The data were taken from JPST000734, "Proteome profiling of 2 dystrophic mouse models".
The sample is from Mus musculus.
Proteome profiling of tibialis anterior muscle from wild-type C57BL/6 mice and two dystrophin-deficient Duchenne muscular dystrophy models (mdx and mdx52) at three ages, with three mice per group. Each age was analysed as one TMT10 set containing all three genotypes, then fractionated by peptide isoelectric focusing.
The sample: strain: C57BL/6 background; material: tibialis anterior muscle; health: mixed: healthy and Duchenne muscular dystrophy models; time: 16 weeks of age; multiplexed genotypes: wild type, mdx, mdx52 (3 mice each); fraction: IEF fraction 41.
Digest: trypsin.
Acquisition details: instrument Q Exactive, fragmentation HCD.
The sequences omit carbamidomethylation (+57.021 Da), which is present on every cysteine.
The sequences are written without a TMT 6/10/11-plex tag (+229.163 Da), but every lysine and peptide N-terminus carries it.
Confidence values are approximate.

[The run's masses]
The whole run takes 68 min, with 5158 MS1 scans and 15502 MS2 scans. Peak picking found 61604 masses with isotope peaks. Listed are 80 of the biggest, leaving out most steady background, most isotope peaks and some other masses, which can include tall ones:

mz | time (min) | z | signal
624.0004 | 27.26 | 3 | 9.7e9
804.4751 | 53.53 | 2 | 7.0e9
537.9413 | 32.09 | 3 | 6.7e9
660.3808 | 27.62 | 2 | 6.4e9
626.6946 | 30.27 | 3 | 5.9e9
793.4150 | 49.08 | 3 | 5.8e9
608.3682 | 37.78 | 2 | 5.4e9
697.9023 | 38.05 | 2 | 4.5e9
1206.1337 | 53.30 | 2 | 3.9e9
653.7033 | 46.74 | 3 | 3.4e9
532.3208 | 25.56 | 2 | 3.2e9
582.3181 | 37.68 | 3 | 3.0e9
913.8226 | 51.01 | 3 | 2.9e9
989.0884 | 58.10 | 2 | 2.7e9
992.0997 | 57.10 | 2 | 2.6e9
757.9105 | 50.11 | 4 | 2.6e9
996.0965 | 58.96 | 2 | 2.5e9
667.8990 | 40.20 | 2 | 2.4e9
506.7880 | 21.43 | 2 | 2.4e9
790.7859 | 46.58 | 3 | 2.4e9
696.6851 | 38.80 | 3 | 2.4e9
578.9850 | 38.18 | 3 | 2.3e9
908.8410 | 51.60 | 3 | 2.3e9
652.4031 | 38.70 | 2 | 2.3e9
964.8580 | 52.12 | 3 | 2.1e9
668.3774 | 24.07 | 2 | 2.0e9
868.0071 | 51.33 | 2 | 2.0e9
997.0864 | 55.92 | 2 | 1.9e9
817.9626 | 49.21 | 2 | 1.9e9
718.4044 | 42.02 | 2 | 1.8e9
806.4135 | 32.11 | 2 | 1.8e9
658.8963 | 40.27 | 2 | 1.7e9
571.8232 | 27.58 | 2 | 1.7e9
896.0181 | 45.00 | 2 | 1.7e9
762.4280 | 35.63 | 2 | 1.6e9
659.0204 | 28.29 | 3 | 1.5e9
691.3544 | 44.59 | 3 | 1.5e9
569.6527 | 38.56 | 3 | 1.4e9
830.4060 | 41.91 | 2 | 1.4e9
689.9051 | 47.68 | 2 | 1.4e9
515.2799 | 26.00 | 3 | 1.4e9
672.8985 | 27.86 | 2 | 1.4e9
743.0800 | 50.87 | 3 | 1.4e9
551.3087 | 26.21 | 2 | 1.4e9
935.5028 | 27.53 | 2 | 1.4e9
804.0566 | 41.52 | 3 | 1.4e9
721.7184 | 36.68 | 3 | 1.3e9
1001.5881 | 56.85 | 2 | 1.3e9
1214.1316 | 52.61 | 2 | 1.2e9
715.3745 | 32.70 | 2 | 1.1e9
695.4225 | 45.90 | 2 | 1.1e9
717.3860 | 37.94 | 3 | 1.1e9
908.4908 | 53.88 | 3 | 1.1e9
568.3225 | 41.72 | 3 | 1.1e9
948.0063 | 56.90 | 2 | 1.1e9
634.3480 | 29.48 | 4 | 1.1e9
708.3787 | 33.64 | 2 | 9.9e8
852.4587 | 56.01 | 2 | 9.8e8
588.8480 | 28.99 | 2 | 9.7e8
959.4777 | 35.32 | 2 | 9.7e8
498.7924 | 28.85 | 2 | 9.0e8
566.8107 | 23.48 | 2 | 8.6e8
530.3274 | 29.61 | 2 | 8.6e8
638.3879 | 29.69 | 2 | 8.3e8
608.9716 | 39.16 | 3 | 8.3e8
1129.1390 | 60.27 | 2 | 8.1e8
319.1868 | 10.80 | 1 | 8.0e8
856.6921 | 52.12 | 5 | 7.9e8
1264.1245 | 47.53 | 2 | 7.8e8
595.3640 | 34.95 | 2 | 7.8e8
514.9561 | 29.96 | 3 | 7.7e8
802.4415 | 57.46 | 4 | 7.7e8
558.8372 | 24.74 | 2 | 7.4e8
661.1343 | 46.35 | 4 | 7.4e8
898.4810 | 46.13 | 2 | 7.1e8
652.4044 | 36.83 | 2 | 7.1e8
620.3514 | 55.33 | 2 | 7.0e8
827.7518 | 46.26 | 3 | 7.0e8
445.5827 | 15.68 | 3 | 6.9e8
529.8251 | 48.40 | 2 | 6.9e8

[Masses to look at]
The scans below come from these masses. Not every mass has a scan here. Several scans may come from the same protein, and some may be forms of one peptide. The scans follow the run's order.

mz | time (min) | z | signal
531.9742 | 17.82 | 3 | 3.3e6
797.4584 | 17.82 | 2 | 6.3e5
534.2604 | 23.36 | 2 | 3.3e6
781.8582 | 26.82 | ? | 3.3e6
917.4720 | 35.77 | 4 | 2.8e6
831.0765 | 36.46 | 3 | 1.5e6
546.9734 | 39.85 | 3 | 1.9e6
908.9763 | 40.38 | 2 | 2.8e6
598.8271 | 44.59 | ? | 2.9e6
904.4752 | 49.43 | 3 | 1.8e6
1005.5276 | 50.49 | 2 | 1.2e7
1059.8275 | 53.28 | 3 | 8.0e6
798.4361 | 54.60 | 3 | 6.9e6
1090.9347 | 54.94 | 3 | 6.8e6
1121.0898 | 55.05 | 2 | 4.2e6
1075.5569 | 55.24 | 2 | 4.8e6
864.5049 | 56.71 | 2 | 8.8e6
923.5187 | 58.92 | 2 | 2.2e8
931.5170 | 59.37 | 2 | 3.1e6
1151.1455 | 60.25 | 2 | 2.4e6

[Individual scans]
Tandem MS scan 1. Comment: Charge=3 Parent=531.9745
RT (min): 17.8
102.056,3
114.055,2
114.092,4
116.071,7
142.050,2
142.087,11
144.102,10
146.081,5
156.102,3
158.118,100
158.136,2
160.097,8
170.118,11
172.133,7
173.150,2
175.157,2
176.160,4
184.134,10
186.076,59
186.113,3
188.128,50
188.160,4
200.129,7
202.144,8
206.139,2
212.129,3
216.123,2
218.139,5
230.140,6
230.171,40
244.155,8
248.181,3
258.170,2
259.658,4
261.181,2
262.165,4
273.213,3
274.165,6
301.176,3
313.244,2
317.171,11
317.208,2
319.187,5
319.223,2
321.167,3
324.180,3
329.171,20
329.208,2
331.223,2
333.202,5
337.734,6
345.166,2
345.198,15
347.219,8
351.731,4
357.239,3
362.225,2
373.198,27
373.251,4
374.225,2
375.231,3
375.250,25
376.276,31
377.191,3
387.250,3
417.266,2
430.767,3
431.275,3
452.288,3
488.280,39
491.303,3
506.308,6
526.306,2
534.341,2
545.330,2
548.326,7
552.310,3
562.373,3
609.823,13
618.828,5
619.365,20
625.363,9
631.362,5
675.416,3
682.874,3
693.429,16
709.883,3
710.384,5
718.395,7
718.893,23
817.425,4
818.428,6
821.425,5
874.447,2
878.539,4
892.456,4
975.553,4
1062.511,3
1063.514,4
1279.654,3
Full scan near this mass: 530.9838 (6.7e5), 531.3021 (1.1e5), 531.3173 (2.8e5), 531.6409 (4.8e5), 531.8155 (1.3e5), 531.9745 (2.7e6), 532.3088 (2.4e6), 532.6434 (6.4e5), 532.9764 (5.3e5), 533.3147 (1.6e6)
Suggested sequence: DKASDAGDK, confident
Source protein: Disks large-associated protein 4 (Dlgap4, B1AZP2)
Annotated peaks:
mz,ion
230.171,tag ion
301.176,y4-H2O++
345.198,b1
351.731,b2++
376.276,y1
387.250,b3++
430.767,b4++
488.280,b5++
491.303,y2
548.326,y3
552.310,b7++
609.823,b8++
619.365,y4
625.363,y8++
631.362,int KASD
821.425,y6
874.447,y7-H2O
892.456,y7
975.553,b5

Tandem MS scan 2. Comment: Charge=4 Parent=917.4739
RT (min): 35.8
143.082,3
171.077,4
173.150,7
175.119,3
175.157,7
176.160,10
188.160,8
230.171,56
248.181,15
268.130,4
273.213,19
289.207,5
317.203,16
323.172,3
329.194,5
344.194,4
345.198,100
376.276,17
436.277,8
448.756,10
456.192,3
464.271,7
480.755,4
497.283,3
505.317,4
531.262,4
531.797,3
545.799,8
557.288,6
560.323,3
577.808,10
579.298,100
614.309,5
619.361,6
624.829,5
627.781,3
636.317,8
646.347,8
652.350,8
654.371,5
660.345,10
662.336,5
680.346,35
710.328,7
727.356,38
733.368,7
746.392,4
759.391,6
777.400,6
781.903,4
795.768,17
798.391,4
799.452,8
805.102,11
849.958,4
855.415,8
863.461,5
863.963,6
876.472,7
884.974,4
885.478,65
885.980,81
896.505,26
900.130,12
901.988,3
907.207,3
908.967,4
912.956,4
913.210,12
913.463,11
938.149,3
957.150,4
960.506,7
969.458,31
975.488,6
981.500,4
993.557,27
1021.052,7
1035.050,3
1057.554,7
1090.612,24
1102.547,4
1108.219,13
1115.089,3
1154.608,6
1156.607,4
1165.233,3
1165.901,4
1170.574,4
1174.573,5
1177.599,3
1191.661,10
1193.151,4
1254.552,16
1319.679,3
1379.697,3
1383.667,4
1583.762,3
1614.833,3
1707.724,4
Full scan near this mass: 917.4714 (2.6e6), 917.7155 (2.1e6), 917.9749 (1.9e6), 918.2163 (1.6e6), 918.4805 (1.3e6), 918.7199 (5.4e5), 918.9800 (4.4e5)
Suggested sequence: NGEKGETGAP(ox)GLKGENGLP(ox)GDNGAP(ox)GPMGPR, doubtful
Source protein: Collagen alpha-1(III) chain (Col3a1, P08121), if the peptide is right
Annotated peaks:
mz,ion
175.119,y1
230.171,tag ion
329.194,y3
464.271,b5-NH3++
557.288,y5
614.309,y6
627.781,y13++
710.328,y7-NH3
727.356,y7
798.391,y8
855.415,y9
913.210,p-NH3++++
913.463,p-NH3++++ M+1
969.458,y10
1174.573,y22-NH3++
1254.552,y13

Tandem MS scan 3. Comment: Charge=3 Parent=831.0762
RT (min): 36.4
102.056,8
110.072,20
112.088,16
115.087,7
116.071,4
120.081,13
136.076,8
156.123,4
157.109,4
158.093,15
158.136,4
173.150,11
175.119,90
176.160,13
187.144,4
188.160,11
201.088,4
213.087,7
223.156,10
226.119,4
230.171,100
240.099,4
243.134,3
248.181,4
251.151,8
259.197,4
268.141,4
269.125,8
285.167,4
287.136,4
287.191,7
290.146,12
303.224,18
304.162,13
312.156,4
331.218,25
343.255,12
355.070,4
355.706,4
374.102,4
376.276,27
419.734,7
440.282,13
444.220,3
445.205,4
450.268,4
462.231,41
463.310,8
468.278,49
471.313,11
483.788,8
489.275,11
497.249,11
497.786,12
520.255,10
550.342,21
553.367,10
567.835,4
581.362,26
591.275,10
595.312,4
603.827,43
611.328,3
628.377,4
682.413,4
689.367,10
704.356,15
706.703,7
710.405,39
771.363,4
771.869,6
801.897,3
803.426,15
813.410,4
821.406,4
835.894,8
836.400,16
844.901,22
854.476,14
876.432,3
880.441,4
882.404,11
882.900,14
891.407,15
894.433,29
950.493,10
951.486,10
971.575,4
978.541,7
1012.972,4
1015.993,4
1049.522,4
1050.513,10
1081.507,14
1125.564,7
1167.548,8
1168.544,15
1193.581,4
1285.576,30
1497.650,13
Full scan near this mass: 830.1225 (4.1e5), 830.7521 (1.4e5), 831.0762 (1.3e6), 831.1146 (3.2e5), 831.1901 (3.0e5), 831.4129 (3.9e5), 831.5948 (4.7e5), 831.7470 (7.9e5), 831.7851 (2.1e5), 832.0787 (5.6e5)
Suggested sequence: none found

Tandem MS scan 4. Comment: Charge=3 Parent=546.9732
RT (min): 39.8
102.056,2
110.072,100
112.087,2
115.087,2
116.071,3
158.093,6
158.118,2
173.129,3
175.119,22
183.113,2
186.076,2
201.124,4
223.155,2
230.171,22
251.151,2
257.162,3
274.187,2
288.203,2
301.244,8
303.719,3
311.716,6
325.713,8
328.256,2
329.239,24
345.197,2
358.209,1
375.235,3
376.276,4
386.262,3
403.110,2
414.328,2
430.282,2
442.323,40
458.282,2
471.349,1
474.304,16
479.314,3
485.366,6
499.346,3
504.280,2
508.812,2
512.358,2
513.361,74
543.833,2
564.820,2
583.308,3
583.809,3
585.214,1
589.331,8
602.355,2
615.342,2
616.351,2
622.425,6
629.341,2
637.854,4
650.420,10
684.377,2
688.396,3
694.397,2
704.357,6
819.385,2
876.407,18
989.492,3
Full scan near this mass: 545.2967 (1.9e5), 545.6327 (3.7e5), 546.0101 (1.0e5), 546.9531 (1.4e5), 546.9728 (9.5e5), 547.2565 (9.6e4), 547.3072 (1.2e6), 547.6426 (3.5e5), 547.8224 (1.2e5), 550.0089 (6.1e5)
Suggested sequence: VLAHIGDDDVTVR, confident
Source protein: Disintegrin and metalloproteinase domain-containing protein 17 (Adam17, Q9Z0F8)
Annotated peaks:
mz,ion
110.072,immonium H
112.087,immonium R-NH3
158.093,y1-NH3
173.129,int VT-CO
175.119,y1
183.113,int VT-H2O
201.124,int VT
223.155,int HI-CO
230.171,tag ion
251.151,int HI
257.162,y2-NH3
274.187,y2
301.244,a1
325.713,b4++
329.239,b1
358.209,y3-NH3
375.235,y3
403.110,int GDDD
414.328,a2
442.323,b2
474.304,y4
485.366,a3
513.361,b3
583.308,b9++
583.809,b9++ M+1
589.331,y5
622.425,a4
650.420,b4
704.357,y6
819.385,y7
876.407,y8
989.492,y9

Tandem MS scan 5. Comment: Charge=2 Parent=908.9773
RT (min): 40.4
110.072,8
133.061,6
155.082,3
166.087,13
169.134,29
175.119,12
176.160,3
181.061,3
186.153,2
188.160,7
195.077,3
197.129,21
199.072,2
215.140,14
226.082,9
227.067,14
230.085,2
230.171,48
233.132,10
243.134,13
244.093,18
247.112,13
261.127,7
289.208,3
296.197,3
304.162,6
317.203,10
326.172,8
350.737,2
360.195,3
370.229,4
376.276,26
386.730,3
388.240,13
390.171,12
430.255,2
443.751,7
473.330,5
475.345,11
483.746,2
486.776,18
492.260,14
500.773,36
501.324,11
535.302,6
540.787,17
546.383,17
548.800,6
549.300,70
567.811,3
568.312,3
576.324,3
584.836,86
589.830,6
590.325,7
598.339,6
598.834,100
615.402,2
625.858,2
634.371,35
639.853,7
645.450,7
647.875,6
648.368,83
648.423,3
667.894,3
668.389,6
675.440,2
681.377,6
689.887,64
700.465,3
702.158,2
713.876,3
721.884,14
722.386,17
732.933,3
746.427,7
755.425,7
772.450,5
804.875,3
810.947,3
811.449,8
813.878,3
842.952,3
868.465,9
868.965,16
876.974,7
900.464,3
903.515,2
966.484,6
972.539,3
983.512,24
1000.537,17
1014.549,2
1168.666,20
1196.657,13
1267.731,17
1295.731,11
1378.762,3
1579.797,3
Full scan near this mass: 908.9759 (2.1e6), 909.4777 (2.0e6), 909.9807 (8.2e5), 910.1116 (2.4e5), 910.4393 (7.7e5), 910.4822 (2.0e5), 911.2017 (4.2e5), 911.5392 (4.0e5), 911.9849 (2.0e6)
Suggested sequence: SAIRDNNPVVM(ox)LEN, confident
Source protein: Pyruvate dehydrogenase E1 component subunit beta, mitochondrial (Pdhb, Q9D051)
Annotated peaks:
mz,ion
133.061,y1
169.134,int PV-CO
197.129,int PV
215.140,int LE-CO
230.171,tag ion
233.132,int M(ox)L-CO
243.134,int LE
244.093,y2-H2O
247.112,int VM(ox)
261.127,int M(ox)L
289.208,a1
296.197,int PVV
317.203,b1
360.195,int VM(ox)L
370.229,b2-H2O
388.240,b2
390.171,int M(ox)LE
473.330,a3
492.260,b7-NH3++
500.773,b7++
501.324,b3
540.787,b8-NH3++
549.300,b8++
589.830,b9-H2O++
590.325,b9-NH3++
598.834,b9++
639.853,b10-NH3++
648.368,b10++
721.884,b11++
722.386,b11++ M+1
755.425,b5-NH3
772.450,b5
842.952,b13++
876.974,p-CH4SO++
900.464,p-NH3++
972.539,a7
983.512,b7-NH3
1000.537,b7
1168.666,a9
1196.657,b9
1267.731,a10
1295.731,b10
1378.762,b11-CH4SO

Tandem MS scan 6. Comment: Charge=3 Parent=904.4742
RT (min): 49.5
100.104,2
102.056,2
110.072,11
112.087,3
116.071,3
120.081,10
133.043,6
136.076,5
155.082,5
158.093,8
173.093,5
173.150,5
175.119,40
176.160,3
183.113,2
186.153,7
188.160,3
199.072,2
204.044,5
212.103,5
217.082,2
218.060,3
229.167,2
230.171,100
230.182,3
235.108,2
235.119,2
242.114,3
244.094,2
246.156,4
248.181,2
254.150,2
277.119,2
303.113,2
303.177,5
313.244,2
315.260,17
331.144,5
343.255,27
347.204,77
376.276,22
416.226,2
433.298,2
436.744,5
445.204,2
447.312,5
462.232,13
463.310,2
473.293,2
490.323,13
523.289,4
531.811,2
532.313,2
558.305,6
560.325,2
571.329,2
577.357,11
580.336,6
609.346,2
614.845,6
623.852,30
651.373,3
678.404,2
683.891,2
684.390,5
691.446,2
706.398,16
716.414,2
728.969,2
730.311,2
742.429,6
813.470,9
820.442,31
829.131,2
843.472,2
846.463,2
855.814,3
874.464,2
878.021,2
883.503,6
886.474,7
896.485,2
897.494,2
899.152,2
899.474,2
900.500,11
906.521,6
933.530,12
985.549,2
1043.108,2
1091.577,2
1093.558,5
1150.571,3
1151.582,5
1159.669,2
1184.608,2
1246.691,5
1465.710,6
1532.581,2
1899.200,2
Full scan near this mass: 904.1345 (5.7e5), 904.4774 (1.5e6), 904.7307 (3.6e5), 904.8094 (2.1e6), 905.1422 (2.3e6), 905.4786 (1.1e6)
Suggested sequence: IFSENICGLSDSPGVSKN(deam)TAR, confident
Source protein: Myosin-binding protein C, fast-type (Mybpc2, Q5XKE0)
Annotated peaks:
mz,ion
102.056,immonium E
112.087,immonium R-NH3
120.081,immonium F
133.043,immonium C(cam)
155.082,int PG
158.093,y1-NH3
173.093,int TA
175.119,y1
199.072,int SE-H2O
217.082,int SE
218.060,int CG
230.171,tag ion
235.108,int FS
242.114,int SPG
244.094,int EN
246.156,y2
254.150,int PGV
315.260,a1
331.144,int ICG
343.255,b1
347.204,y3
445.204,y4-NH3
462.232,y4
473.293,int KN(deam)
490.323,b2
531.811,y8++
532.313,y8++ M+1
560.325,int SKN(deam)
571.329,y9-H2O++
577.357,b3
580.336,y9++
614.845,y10-H2O++
623.852,y10++
678.404,a4
706.398,b4
813.470,int PGVSKN(deam)
820.442,b5
906.521,y6
933.530,b6
1093.558,b7
1150.571,b8
1159.669,y9
1246.691,y10
1465.710,b11

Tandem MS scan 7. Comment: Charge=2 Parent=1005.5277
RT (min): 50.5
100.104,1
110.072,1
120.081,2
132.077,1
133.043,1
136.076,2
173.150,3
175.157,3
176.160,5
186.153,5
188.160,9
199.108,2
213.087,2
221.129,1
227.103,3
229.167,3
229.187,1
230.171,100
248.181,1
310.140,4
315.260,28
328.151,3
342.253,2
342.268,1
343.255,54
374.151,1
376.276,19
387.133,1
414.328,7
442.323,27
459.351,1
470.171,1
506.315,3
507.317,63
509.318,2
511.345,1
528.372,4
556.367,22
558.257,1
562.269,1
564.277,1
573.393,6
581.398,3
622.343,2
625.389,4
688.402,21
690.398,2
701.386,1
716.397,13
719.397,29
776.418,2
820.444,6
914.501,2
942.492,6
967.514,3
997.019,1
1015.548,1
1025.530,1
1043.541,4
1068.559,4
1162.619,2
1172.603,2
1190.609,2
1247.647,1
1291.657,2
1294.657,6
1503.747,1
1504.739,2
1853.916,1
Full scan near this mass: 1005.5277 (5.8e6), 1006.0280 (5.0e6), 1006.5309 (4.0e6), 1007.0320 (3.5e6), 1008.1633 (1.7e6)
Suggested sequence: LVNCPETFTPDMK, confident
Source protein: Pyruvate dehydrogenase phosphatase regulatory subunit, mitochondrial (Pdpr, Q7TSQ8)
Annotated peaks:
mz,ion
120.081,immonium F
133.043,immonium C(cam)
199.108,int TP
213.087,int PD
227.103,int PE
230.171,tag ion
310.140,int PET-H2O
315.260,a1
328.151,int PET
343.255,b1
374.151,int VNC
376.276,y1
387.133,int CPE
414.328,a2
442.323,b2
507.317,y2
528.372,a3
556.367,b3
622.343,y3
688.402,a4
701.386,y4-H2O
716.397,b4
719.397,y4
820.444,y5
914.501,a6
942.492,b6
967.514,y6
997.019,p-NH3++
1015.548,a7
1025.530,b7-H2O
1043.541,b7
1068.559,y7
1162.619,a8
1172.603,b8-H2O
1190.609,b8
1291.657,b9
1294.657,y9
1503.747,b11
1504.739,b11 M+1

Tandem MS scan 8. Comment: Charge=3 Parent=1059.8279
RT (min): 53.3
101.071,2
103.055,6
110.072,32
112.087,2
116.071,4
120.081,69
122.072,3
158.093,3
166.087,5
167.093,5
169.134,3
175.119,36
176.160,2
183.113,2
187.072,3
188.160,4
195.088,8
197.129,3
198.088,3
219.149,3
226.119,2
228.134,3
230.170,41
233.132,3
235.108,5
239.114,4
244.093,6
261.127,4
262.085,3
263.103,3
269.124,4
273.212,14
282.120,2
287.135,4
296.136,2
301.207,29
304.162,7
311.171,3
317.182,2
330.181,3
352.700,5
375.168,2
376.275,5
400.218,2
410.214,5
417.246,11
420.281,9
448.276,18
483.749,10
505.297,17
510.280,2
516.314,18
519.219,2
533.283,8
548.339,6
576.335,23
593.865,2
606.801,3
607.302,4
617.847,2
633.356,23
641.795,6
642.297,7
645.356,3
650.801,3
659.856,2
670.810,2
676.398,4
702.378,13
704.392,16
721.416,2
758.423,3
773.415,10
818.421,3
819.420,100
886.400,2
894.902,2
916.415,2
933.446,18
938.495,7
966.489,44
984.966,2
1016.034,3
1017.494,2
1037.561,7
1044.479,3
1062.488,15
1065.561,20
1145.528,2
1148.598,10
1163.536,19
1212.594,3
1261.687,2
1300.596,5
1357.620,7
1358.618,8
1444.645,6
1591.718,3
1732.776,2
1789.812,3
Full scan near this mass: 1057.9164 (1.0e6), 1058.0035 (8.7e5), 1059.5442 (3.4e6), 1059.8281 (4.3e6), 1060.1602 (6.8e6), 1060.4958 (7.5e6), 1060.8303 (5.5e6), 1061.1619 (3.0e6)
Suggested sequence: AFGAGADFVM(ox)LGGM(ox)FSGHTECAGEVIER, confident
Source protein: GMP reductase 1 (Gmpr, Q9DCZ1)
Annotated peaks:
mz,ion
110.072,immonium H
112.087,immonium R-NH3
120.081,immonium F
158.093,y1-NH3
167.093,int GH-CO
175.119,y1
187.072,int AD
195.088,int GH
228.134,int LGG
230.170,tag ion
233.132,int M(ox)L-CO
235.108,int FS
239.114,int HT
244.093,int GAD
261.127,int M(ox)L
262.085,int GGM(ox)
263.103,int DF
273.212,a1
282.120,int SGH
287.135,y2-NH3
296.136,int GHT
301.207,b1
304.162,y2
375.168,int M(ox)LGG
400.218,y3-NH3
417.246,y3
420.281,a2
448.276,b2
505.297,b3
516.314,y4
548.339,a4
576.335,b4
633.356,b5
641.795,y11-H2O++
642.297,y11-H2O++ M+1
645.356,y5
650.801,y11++
676.398,a6
702.378,y6
704.392,b6
773.415,y7
819.420,b7
916.415,y8-NH3
933.446,y8
938.495,a8
966.489,b8
1037.561,a9
1044.479,y9-H2O
1062.488,y9
1065.561,b9
1145.528,y10-H2O
1148.598,b10-CH4SO
1163.536,y10
1212.594,b10
1300.596,y11
1357.620,y12
1358.618,y12 M+1
1444.645,y13
1591.718,y14

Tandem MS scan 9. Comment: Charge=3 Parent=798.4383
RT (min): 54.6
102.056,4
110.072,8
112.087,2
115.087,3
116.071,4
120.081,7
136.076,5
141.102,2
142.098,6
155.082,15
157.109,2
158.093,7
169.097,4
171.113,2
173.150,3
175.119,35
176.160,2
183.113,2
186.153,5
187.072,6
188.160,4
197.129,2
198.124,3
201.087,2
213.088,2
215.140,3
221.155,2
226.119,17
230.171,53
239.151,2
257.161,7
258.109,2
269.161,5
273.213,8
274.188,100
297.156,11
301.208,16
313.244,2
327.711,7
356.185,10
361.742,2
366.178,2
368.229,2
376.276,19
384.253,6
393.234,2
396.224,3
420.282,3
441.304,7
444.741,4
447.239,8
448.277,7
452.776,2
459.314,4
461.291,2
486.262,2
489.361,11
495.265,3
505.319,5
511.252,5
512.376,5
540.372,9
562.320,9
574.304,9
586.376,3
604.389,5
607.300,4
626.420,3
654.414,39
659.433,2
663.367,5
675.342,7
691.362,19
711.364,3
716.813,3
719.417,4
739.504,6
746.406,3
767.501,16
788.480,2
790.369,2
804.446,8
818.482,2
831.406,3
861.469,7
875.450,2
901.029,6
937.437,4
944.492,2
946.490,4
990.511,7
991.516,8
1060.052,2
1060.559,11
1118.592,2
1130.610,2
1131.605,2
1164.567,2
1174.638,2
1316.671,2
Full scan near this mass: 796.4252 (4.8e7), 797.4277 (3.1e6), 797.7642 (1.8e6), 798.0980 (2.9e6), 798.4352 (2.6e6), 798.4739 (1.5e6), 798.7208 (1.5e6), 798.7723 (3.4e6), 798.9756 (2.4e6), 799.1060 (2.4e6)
Suggested sequence: AFNELGEALAECKLDVR, confident
Source protein: Myosin-binding protein C, fast-type (Mybpc2, Q5XKE0)
Annotated peaks:
mz,ion
102.056,immonium E
112.087,immonium R-NH3
120.081,immonium F
157.109,y1-H2O
158.093,y1-NH3
175.119,y1
230.171,tag ion
257.161,y2-NH3
258.109,int GEA
273.213,a1
274.188,y2
301.208,b1
420.282,a2
448.277,b2
562.320,b3
586.376,int KLD
663.367,a4
691.362,b4
746.406,int CKLD
804.446,b5
861.469,b6
990.511,b7
991.516,b7 M+1
1060.559,b15++
1130.610,y7-H2O
1131.605,y7-NH3
1174.638,b9

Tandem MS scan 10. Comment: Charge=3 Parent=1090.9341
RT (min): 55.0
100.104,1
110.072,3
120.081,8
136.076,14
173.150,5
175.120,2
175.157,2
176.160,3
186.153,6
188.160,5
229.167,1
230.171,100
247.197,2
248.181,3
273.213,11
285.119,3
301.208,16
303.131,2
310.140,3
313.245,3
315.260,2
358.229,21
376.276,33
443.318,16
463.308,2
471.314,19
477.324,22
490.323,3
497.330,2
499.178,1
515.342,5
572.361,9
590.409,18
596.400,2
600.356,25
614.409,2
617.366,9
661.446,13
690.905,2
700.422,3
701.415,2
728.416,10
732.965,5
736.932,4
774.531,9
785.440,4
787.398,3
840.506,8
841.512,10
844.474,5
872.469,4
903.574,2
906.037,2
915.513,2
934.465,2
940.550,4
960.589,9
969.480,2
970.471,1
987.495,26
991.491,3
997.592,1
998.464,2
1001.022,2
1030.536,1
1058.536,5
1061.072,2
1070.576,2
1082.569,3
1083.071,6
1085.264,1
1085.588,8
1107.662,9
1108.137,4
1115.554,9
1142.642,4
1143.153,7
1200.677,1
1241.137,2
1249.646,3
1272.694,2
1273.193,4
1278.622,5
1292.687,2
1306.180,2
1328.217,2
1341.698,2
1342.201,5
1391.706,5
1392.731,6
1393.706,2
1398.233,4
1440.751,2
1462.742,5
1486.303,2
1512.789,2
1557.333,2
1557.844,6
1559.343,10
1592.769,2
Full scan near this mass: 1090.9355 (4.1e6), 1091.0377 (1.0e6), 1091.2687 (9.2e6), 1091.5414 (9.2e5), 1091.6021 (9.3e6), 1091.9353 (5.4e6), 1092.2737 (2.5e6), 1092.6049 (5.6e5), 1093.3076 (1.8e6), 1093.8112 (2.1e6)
Suggested sequence: AGLEQGSDAGYLAESQKFGELALTK, confident
Source protein: Trifunctional enzyme subunit alpha, mitochondrial (Hadha, Q8BMS1)
Annotated peaks:
mz,ion
120.081,immonium F
136.076,immonium Y
230.171,tag ion
273.213,a1
301.208,b1
358.229,b2
376.276,y1
443.318,a3
471.314,b3
477.324,y2
572.361,a4
590.409,y3
600.356,b4
661.446,y4
700.422,a5
728.416,b5
732.965,y9++
774.531,y5
785.440,b6
840.506,y11++
844.474,a7
872.469,b7
903.574,y6
940.550,y13++
960.589,y7
969.480,b8-H2O
970.471,b8-NH3
987.495,b8
1030.536,a9
1058.536,b9
1082.569,b17++
1083.071,b17++ M+1
1085.264,p-NH3+++
1107.662,y8
1115.554,b10
1278.622,b11
1391.706,b12
1462.742,b13

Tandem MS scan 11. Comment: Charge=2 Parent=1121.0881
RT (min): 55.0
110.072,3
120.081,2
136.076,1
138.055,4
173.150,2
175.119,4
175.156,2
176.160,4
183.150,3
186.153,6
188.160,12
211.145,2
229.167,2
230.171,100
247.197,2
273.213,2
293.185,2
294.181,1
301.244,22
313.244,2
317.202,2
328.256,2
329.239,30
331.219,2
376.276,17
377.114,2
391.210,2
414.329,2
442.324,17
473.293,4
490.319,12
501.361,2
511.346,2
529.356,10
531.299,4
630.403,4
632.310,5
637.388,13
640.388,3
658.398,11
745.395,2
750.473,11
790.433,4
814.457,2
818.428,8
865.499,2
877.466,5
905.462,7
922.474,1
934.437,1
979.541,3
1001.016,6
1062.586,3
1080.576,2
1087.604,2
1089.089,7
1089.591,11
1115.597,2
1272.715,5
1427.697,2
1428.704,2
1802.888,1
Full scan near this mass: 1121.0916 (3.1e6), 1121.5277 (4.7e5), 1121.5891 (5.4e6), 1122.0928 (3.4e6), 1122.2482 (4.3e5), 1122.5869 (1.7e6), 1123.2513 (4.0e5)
Suggested sequence: VLSECSPLM(ox)NDIFNK, confident
Source protein: Coatomer subunit beta (Copb1, Q9JIF7)
Annotated peaks:
mz,ion
120.081,immonium F
183.150,int PL-CO
211.145,int PL
230.171,tag ion
301.244,a1
329.239,b1
376.276,y1
377.114,int SEC
414.329,a2
442.324,b2
473.293,y2-NH3
490.319,y2
501.361,a3
511.346,b3-H2O
529.356,b3
630.403,a4
637.388,y3
640.388,b4-H2O
658.398,b4
750.473,y4
790.433,a5
818.428,b5
865.499,y5
877.466,a6
905.462,b6
979.541,y6
1062.586,y7-CH4SO
1087.604,a8
1089.089,p-CH4SO++
1089.591,p-CH4SO++ M+1
1115.597,b8
1272.715,y9-CH4SO
1427.697,b11-CH4SO
1428.704,b11-CH4SO M+1

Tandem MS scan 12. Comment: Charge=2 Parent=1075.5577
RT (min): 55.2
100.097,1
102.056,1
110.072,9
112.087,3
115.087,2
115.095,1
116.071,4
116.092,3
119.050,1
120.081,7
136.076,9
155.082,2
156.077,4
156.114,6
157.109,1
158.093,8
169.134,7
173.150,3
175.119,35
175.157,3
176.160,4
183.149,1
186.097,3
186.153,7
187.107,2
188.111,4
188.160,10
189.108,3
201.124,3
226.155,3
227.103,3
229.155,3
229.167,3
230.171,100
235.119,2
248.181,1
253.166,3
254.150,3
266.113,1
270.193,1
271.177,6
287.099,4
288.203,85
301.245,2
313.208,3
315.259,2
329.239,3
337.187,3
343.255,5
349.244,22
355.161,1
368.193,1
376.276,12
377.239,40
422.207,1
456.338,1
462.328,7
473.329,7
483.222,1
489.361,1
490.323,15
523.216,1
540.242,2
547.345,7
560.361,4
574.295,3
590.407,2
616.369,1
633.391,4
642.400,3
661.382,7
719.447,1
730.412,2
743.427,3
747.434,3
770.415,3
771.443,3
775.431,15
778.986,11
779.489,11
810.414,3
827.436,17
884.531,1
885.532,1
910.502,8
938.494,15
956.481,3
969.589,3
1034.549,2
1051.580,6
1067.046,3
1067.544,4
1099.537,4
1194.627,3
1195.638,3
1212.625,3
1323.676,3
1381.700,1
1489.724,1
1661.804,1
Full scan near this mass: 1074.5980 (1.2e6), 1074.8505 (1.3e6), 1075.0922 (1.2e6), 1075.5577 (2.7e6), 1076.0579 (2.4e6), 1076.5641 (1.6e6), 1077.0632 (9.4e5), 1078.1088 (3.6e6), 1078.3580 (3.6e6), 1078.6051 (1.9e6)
Suggested sequence: FLGNNYLE(me)EGPVGNDIR, fairly confident
Source protein: AMP deaminase 1 (Ampd1, Q3V1D3)
Annotated peaks:
mz,ion
102.056,immonium E
112.087,immonium R-NH3
120.081,immonium F
136.076,immonium Y
155.082,int GP
157.109,y1-H2O
158.093,y1-NH3
175.119,y1
230.171,tag ion
254.150,int GPV
270.193,y2-H2O
271.177,y2-NH3
287.099,int GND
288.203,y2
349.244,a1
368.193,int PVGN
377.239,b1
462.328,a2
483.222,int PVGND
490.323,b2
547.345,b3
574.295,y5
633.391,a4
661.382,b4
747.434,a5
770.415,y7
775.431,b5
810.414,y8-NH3
827.436,y8
910.502,a6
938.494,b6
956.481,y9
1034.549,b7-NH3
1051.580,b7
1067.046,p-NH3++
1067.544,p-NH3++ M+1
1099.537,y10
1194.627,b8
1195.638,b8 M+1
1212.625,y11
1323.676,b9
1489.724,y13

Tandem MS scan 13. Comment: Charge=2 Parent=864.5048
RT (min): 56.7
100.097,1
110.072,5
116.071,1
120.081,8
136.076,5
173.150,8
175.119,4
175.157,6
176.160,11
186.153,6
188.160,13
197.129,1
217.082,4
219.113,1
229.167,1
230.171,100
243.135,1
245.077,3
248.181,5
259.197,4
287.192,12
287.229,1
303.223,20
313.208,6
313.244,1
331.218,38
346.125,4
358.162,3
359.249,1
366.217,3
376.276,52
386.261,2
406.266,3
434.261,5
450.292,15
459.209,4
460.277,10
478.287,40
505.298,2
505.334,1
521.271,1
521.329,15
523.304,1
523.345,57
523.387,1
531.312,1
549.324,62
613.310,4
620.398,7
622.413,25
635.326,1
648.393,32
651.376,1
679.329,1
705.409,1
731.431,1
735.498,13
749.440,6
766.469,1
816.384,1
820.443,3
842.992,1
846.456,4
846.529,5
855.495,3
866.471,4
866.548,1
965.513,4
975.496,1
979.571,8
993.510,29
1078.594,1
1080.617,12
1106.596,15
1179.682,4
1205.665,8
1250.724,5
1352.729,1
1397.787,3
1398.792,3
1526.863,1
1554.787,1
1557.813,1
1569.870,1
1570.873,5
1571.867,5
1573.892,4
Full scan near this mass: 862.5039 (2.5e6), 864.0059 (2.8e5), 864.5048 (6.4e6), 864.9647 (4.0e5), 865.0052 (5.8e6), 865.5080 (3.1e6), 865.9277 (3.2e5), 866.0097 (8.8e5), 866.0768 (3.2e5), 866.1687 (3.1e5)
Suggested sequence: TFAVTDELVFK, confident
Source protein: Coiled-coil domain-containing protein 22 (Ccdc22, Q9JIG7)
Annotated peaks:
mz,ion
120.081,immonium F
217.082,int TD
219.113,int FA
230.171,tag ion
243.135,int EL
245.077,int DE
303.223,a1
331.218,b1
346.125,int TDE
358.162,int DEL
359.249,y1-NH3
376.276,y1
450.292,a2
459.209,int TDEL
460.277,b2-H2O
478.287,b2
505.334,y2-H2O
521.329,a3
523.345,y2
531.312,b3-H2O
549.324,b3
620.398,a4
622.413,y3
648.393,b4
731.431,b5-H2O
735.498,y4
749.440,b5
846.456,b6-H2O
846.529,y5-H2O
855.495,p-H2O++
965.513,a7
975.496,b7-H2O
979.571,y6
993.510,b7
1078.594,a8
1080.617,y7
1106.596,b8
1179.682,y8
1205.665,b9
1250.724,y9
1352.729,b10
1397.787,y10
1398.792,y10 M+1

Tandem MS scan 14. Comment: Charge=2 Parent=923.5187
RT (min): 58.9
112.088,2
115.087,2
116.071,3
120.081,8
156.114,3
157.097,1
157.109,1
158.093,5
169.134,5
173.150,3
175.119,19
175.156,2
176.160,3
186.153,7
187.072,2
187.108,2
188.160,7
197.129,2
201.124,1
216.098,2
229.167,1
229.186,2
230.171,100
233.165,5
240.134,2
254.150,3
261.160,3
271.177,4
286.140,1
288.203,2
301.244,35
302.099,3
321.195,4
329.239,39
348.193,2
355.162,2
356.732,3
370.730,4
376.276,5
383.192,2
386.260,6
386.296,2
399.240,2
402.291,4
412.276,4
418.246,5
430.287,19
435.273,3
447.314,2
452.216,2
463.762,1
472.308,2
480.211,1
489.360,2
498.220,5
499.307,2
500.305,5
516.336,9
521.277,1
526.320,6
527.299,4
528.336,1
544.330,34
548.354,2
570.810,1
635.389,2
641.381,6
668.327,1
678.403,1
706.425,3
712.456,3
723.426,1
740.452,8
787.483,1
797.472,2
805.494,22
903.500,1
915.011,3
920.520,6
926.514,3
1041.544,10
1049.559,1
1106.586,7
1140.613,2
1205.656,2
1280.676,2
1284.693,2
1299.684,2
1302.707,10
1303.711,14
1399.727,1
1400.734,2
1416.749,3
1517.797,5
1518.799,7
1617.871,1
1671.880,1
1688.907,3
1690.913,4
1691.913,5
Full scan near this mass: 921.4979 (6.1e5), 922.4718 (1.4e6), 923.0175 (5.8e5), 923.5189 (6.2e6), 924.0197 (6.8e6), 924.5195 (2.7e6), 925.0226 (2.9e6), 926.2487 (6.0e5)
Suggested sequence: VTNPVGEDVASIFLR, confident
Source protein: Myosin-binding protein C, fast-type (Mybpc2, Q5XKE0)
Annotated peaks:
mz,ion
112.088,immonium R-NH3
120.081,immonium F
157.097,int VG
157.109,y1-H2O
158.093,y1-NH3
169.134,int PV-CO
175.119,y1
187.072,int GE
197.129,int PV
201.124,int SI
216.098,int TN
230.171,tag ion
233.165,int IF-CO
254.150,int PVG
261.160,int IF
271.177,y2-NH3
286.140,int VGE
288.203,y2
301.244,a1
302.099,int GED
329.239,b1
348.193,int SIF
383.192,int PVGE
402.291,a2
412.276,b2-H2O
418.246,y3-NH3
430.287,b2
435.273,y3
498.220,int PVGED
516.336,a3
526.320,b3-H2O
527.299,b3-NH3
544.330,b3
548.354,y4
635.389,y5
641.381,b4
706.425,y6
712.456,a5
723.426,b5-NH3
740.452,b5
787.483,y7-H2O
797.472,b6
805.494,y7
903.500,y8-NH3
915.011,p-NH3++
920.520,y8
926.514,b7
1041.544,b8
1049.559,y9
1106.586,y10
1140.613,b9
1205.656,y11
1280.676,b11-H2O
1284.693,y12-H2O
1302.707,y12
1303.711,y12 M+1
1399.727,y13-NH3
1416.749,y13
1517.797,y14
1518.799,y14 M+1

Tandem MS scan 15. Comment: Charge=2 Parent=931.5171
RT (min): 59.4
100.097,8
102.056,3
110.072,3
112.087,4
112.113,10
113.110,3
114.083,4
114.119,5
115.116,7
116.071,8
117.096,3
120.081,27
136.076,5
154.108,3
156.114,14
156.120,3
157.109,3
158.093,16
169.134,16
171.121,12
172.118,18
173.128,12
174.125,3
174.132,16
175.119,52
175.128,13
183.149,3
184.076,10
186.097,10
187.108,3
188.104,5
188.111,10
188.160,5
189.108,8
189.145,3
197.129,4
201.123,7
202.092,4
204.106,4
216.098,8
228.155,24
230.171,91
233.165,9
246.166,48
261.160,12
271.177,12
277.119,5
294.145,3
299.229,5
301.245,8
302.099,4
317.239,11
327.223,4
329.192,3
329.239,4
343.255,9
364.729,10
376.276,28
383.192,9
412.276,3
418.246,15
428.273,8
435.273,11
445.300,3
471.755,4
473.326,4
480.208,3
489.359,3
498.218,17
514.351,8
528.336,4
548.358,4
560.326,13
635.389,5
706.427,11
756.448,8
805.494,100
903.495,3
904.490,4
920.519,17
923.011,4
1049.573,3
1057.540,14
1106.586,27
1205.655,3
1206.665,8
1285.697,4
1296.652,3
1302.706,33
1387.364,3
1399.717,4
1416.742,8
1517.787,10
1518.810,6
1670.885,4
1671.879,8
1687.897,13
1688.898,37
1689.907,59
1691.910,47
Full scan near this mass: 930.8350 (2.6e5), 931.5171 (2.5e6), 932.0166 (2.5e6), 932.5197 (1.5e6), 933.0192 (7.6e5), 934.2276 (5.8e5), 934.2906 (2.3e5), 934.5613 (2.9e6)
Suggested sequence: unidentified

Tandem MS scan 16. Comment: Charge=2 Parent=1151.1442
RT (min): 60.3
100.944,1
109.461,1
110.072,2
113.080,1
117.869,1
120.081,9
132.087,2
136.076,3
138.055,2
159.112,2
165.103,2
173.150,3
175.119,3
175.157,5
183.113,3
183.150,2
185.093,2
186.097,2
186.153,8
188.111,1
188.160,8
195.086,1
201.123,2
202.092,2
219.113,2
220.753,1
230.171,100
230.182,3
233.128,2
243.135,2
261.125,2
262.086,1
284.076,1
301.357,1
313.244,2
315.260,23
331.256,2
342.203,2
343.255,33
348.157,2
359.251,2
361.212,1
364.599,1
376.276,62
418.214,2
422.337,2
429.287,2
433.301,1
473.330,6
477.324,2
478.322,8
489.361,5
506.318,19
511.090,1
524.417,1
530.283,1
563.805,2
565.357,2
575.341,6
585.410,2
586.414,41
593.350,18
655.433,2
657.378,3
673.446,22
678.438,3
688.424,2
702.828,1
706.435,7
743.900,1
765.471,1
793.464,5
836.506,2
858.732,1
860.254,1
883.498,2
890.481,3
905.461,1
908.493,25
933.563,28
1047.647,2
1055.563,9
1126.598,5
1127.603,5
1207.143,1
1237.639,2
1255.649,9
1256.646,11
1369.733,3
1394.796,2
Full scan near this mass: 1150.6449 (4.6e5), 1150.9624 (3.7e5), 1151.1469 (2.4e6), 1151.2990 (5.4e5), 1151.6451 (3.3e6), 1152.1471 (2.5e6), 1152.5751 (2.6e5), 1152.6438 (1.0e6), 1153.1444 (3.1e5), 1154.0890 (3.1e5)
Suggested sequence: LYSLSDFAELPYSPLK, confident
Source protein: WD repeat, SAM and U-box domain-containing protein 1 (Wdsub1, Q9D0I6)
Annotated peaks:
mz,ion
120.081,immonium F
136.076,immonium Y
183.113,int SL-H2O
185.093,int SP
201.123,int SL
219.113,int FA
230.171,tag ion
233.128,int PY-CO
243.135,int EL
261.125,int PY
315.260,a1
343.255,b1
348.157,int FAE
359.251,y1-NH3
376.276,y1
478.322,a2
489.361,y2
506.318,b2
565.357,a3
575.341,b3-H2O
586.414,y3
593.350,b3
655.433,y4-H2O
673.446,y4
678.438,a4
688.424,b4-H2O
706.435,b4
765.471,a5
793.464,b5
836.506,y5
890.481,b6-H2O
908.493,b6
933.563,y6
1055.563,b7
1126.598,b8
1127.603,b8 M+1
1237.639,b9-H2O
1255.649,b9
1256.646,b9 M+1

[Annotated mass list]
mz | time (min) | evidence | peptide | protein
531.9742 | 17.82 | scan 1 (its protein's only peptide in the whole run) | DKASDAGDK | Dlgap4 (rests on one peptide)
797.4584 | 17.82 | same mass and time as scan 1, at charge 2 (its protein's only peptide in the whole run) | DKASDAGDK | Dlgap4 (rests on one peptide)
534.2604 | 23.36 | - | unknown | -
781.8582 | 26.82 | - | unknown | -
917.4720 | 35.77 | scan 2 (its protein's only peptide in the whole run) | NGEKGETGAP(ox)GLKGENGLP(ox)GDNGAP(ox)GPMGPR (only a guess) | Col3a1, if the peptide is right (rests on one peptide)
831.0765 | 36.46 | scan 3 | unknown | -
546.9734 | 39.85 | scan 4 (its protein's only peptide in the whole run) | VLAHIGDDDVTVR | Adam17 (rests on one peptide)
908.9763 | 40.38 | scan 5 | SAIRDNNPVVM(ox)LEN | Pdhb
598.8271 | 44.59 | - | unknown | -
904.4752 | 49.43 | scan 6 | IFSENICGLSDSPGVSKN(deam)TAR | Mybpc2
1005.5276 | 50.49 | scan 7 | LVNCPETFTPDMK | Pdpr
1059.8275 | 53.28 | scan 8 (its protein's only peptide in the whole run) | AFGAGADFVM(ox)LGGM(ox)FSGHTECAGEVIER | Gmpr (rests on one peptide)
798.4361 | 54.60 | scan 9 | AFNELGEALAECKLDVR | Mybpc2
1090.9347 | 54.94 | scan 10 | AGLEQGSDAGYLAESQKFGELALTK | Hadha
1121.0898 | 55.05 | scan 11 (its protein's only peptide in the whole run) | VLSECSPLM(ox)NDIFNK | Copb1 (rests on one peptide)
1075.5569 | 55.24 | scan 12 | FLGNNYLE(me)EGPVGNDIR | Ampd1
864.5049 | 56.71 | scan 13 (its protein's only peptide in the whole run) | TFAVTDELVFK | Ccdc22 (rests on one peptide)
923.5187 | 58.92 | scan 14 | VTNPVGEDVASIFLR | Mybpc2
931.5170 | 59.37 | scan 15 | unknown | -
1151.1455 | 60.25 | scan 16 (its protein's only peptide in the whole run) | LYSLSDFAELPYSPLK | Wdsub1 (rests on one peptide)

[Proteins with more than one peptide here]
- Scans 6, 9 and 14: 3 peptides of Myosin-binding protein C, fast-type (Mybpc2, Q5XKE0). These scans cover residues 615-629, 1001-1021 and 1117-1133 of its 1136 residues.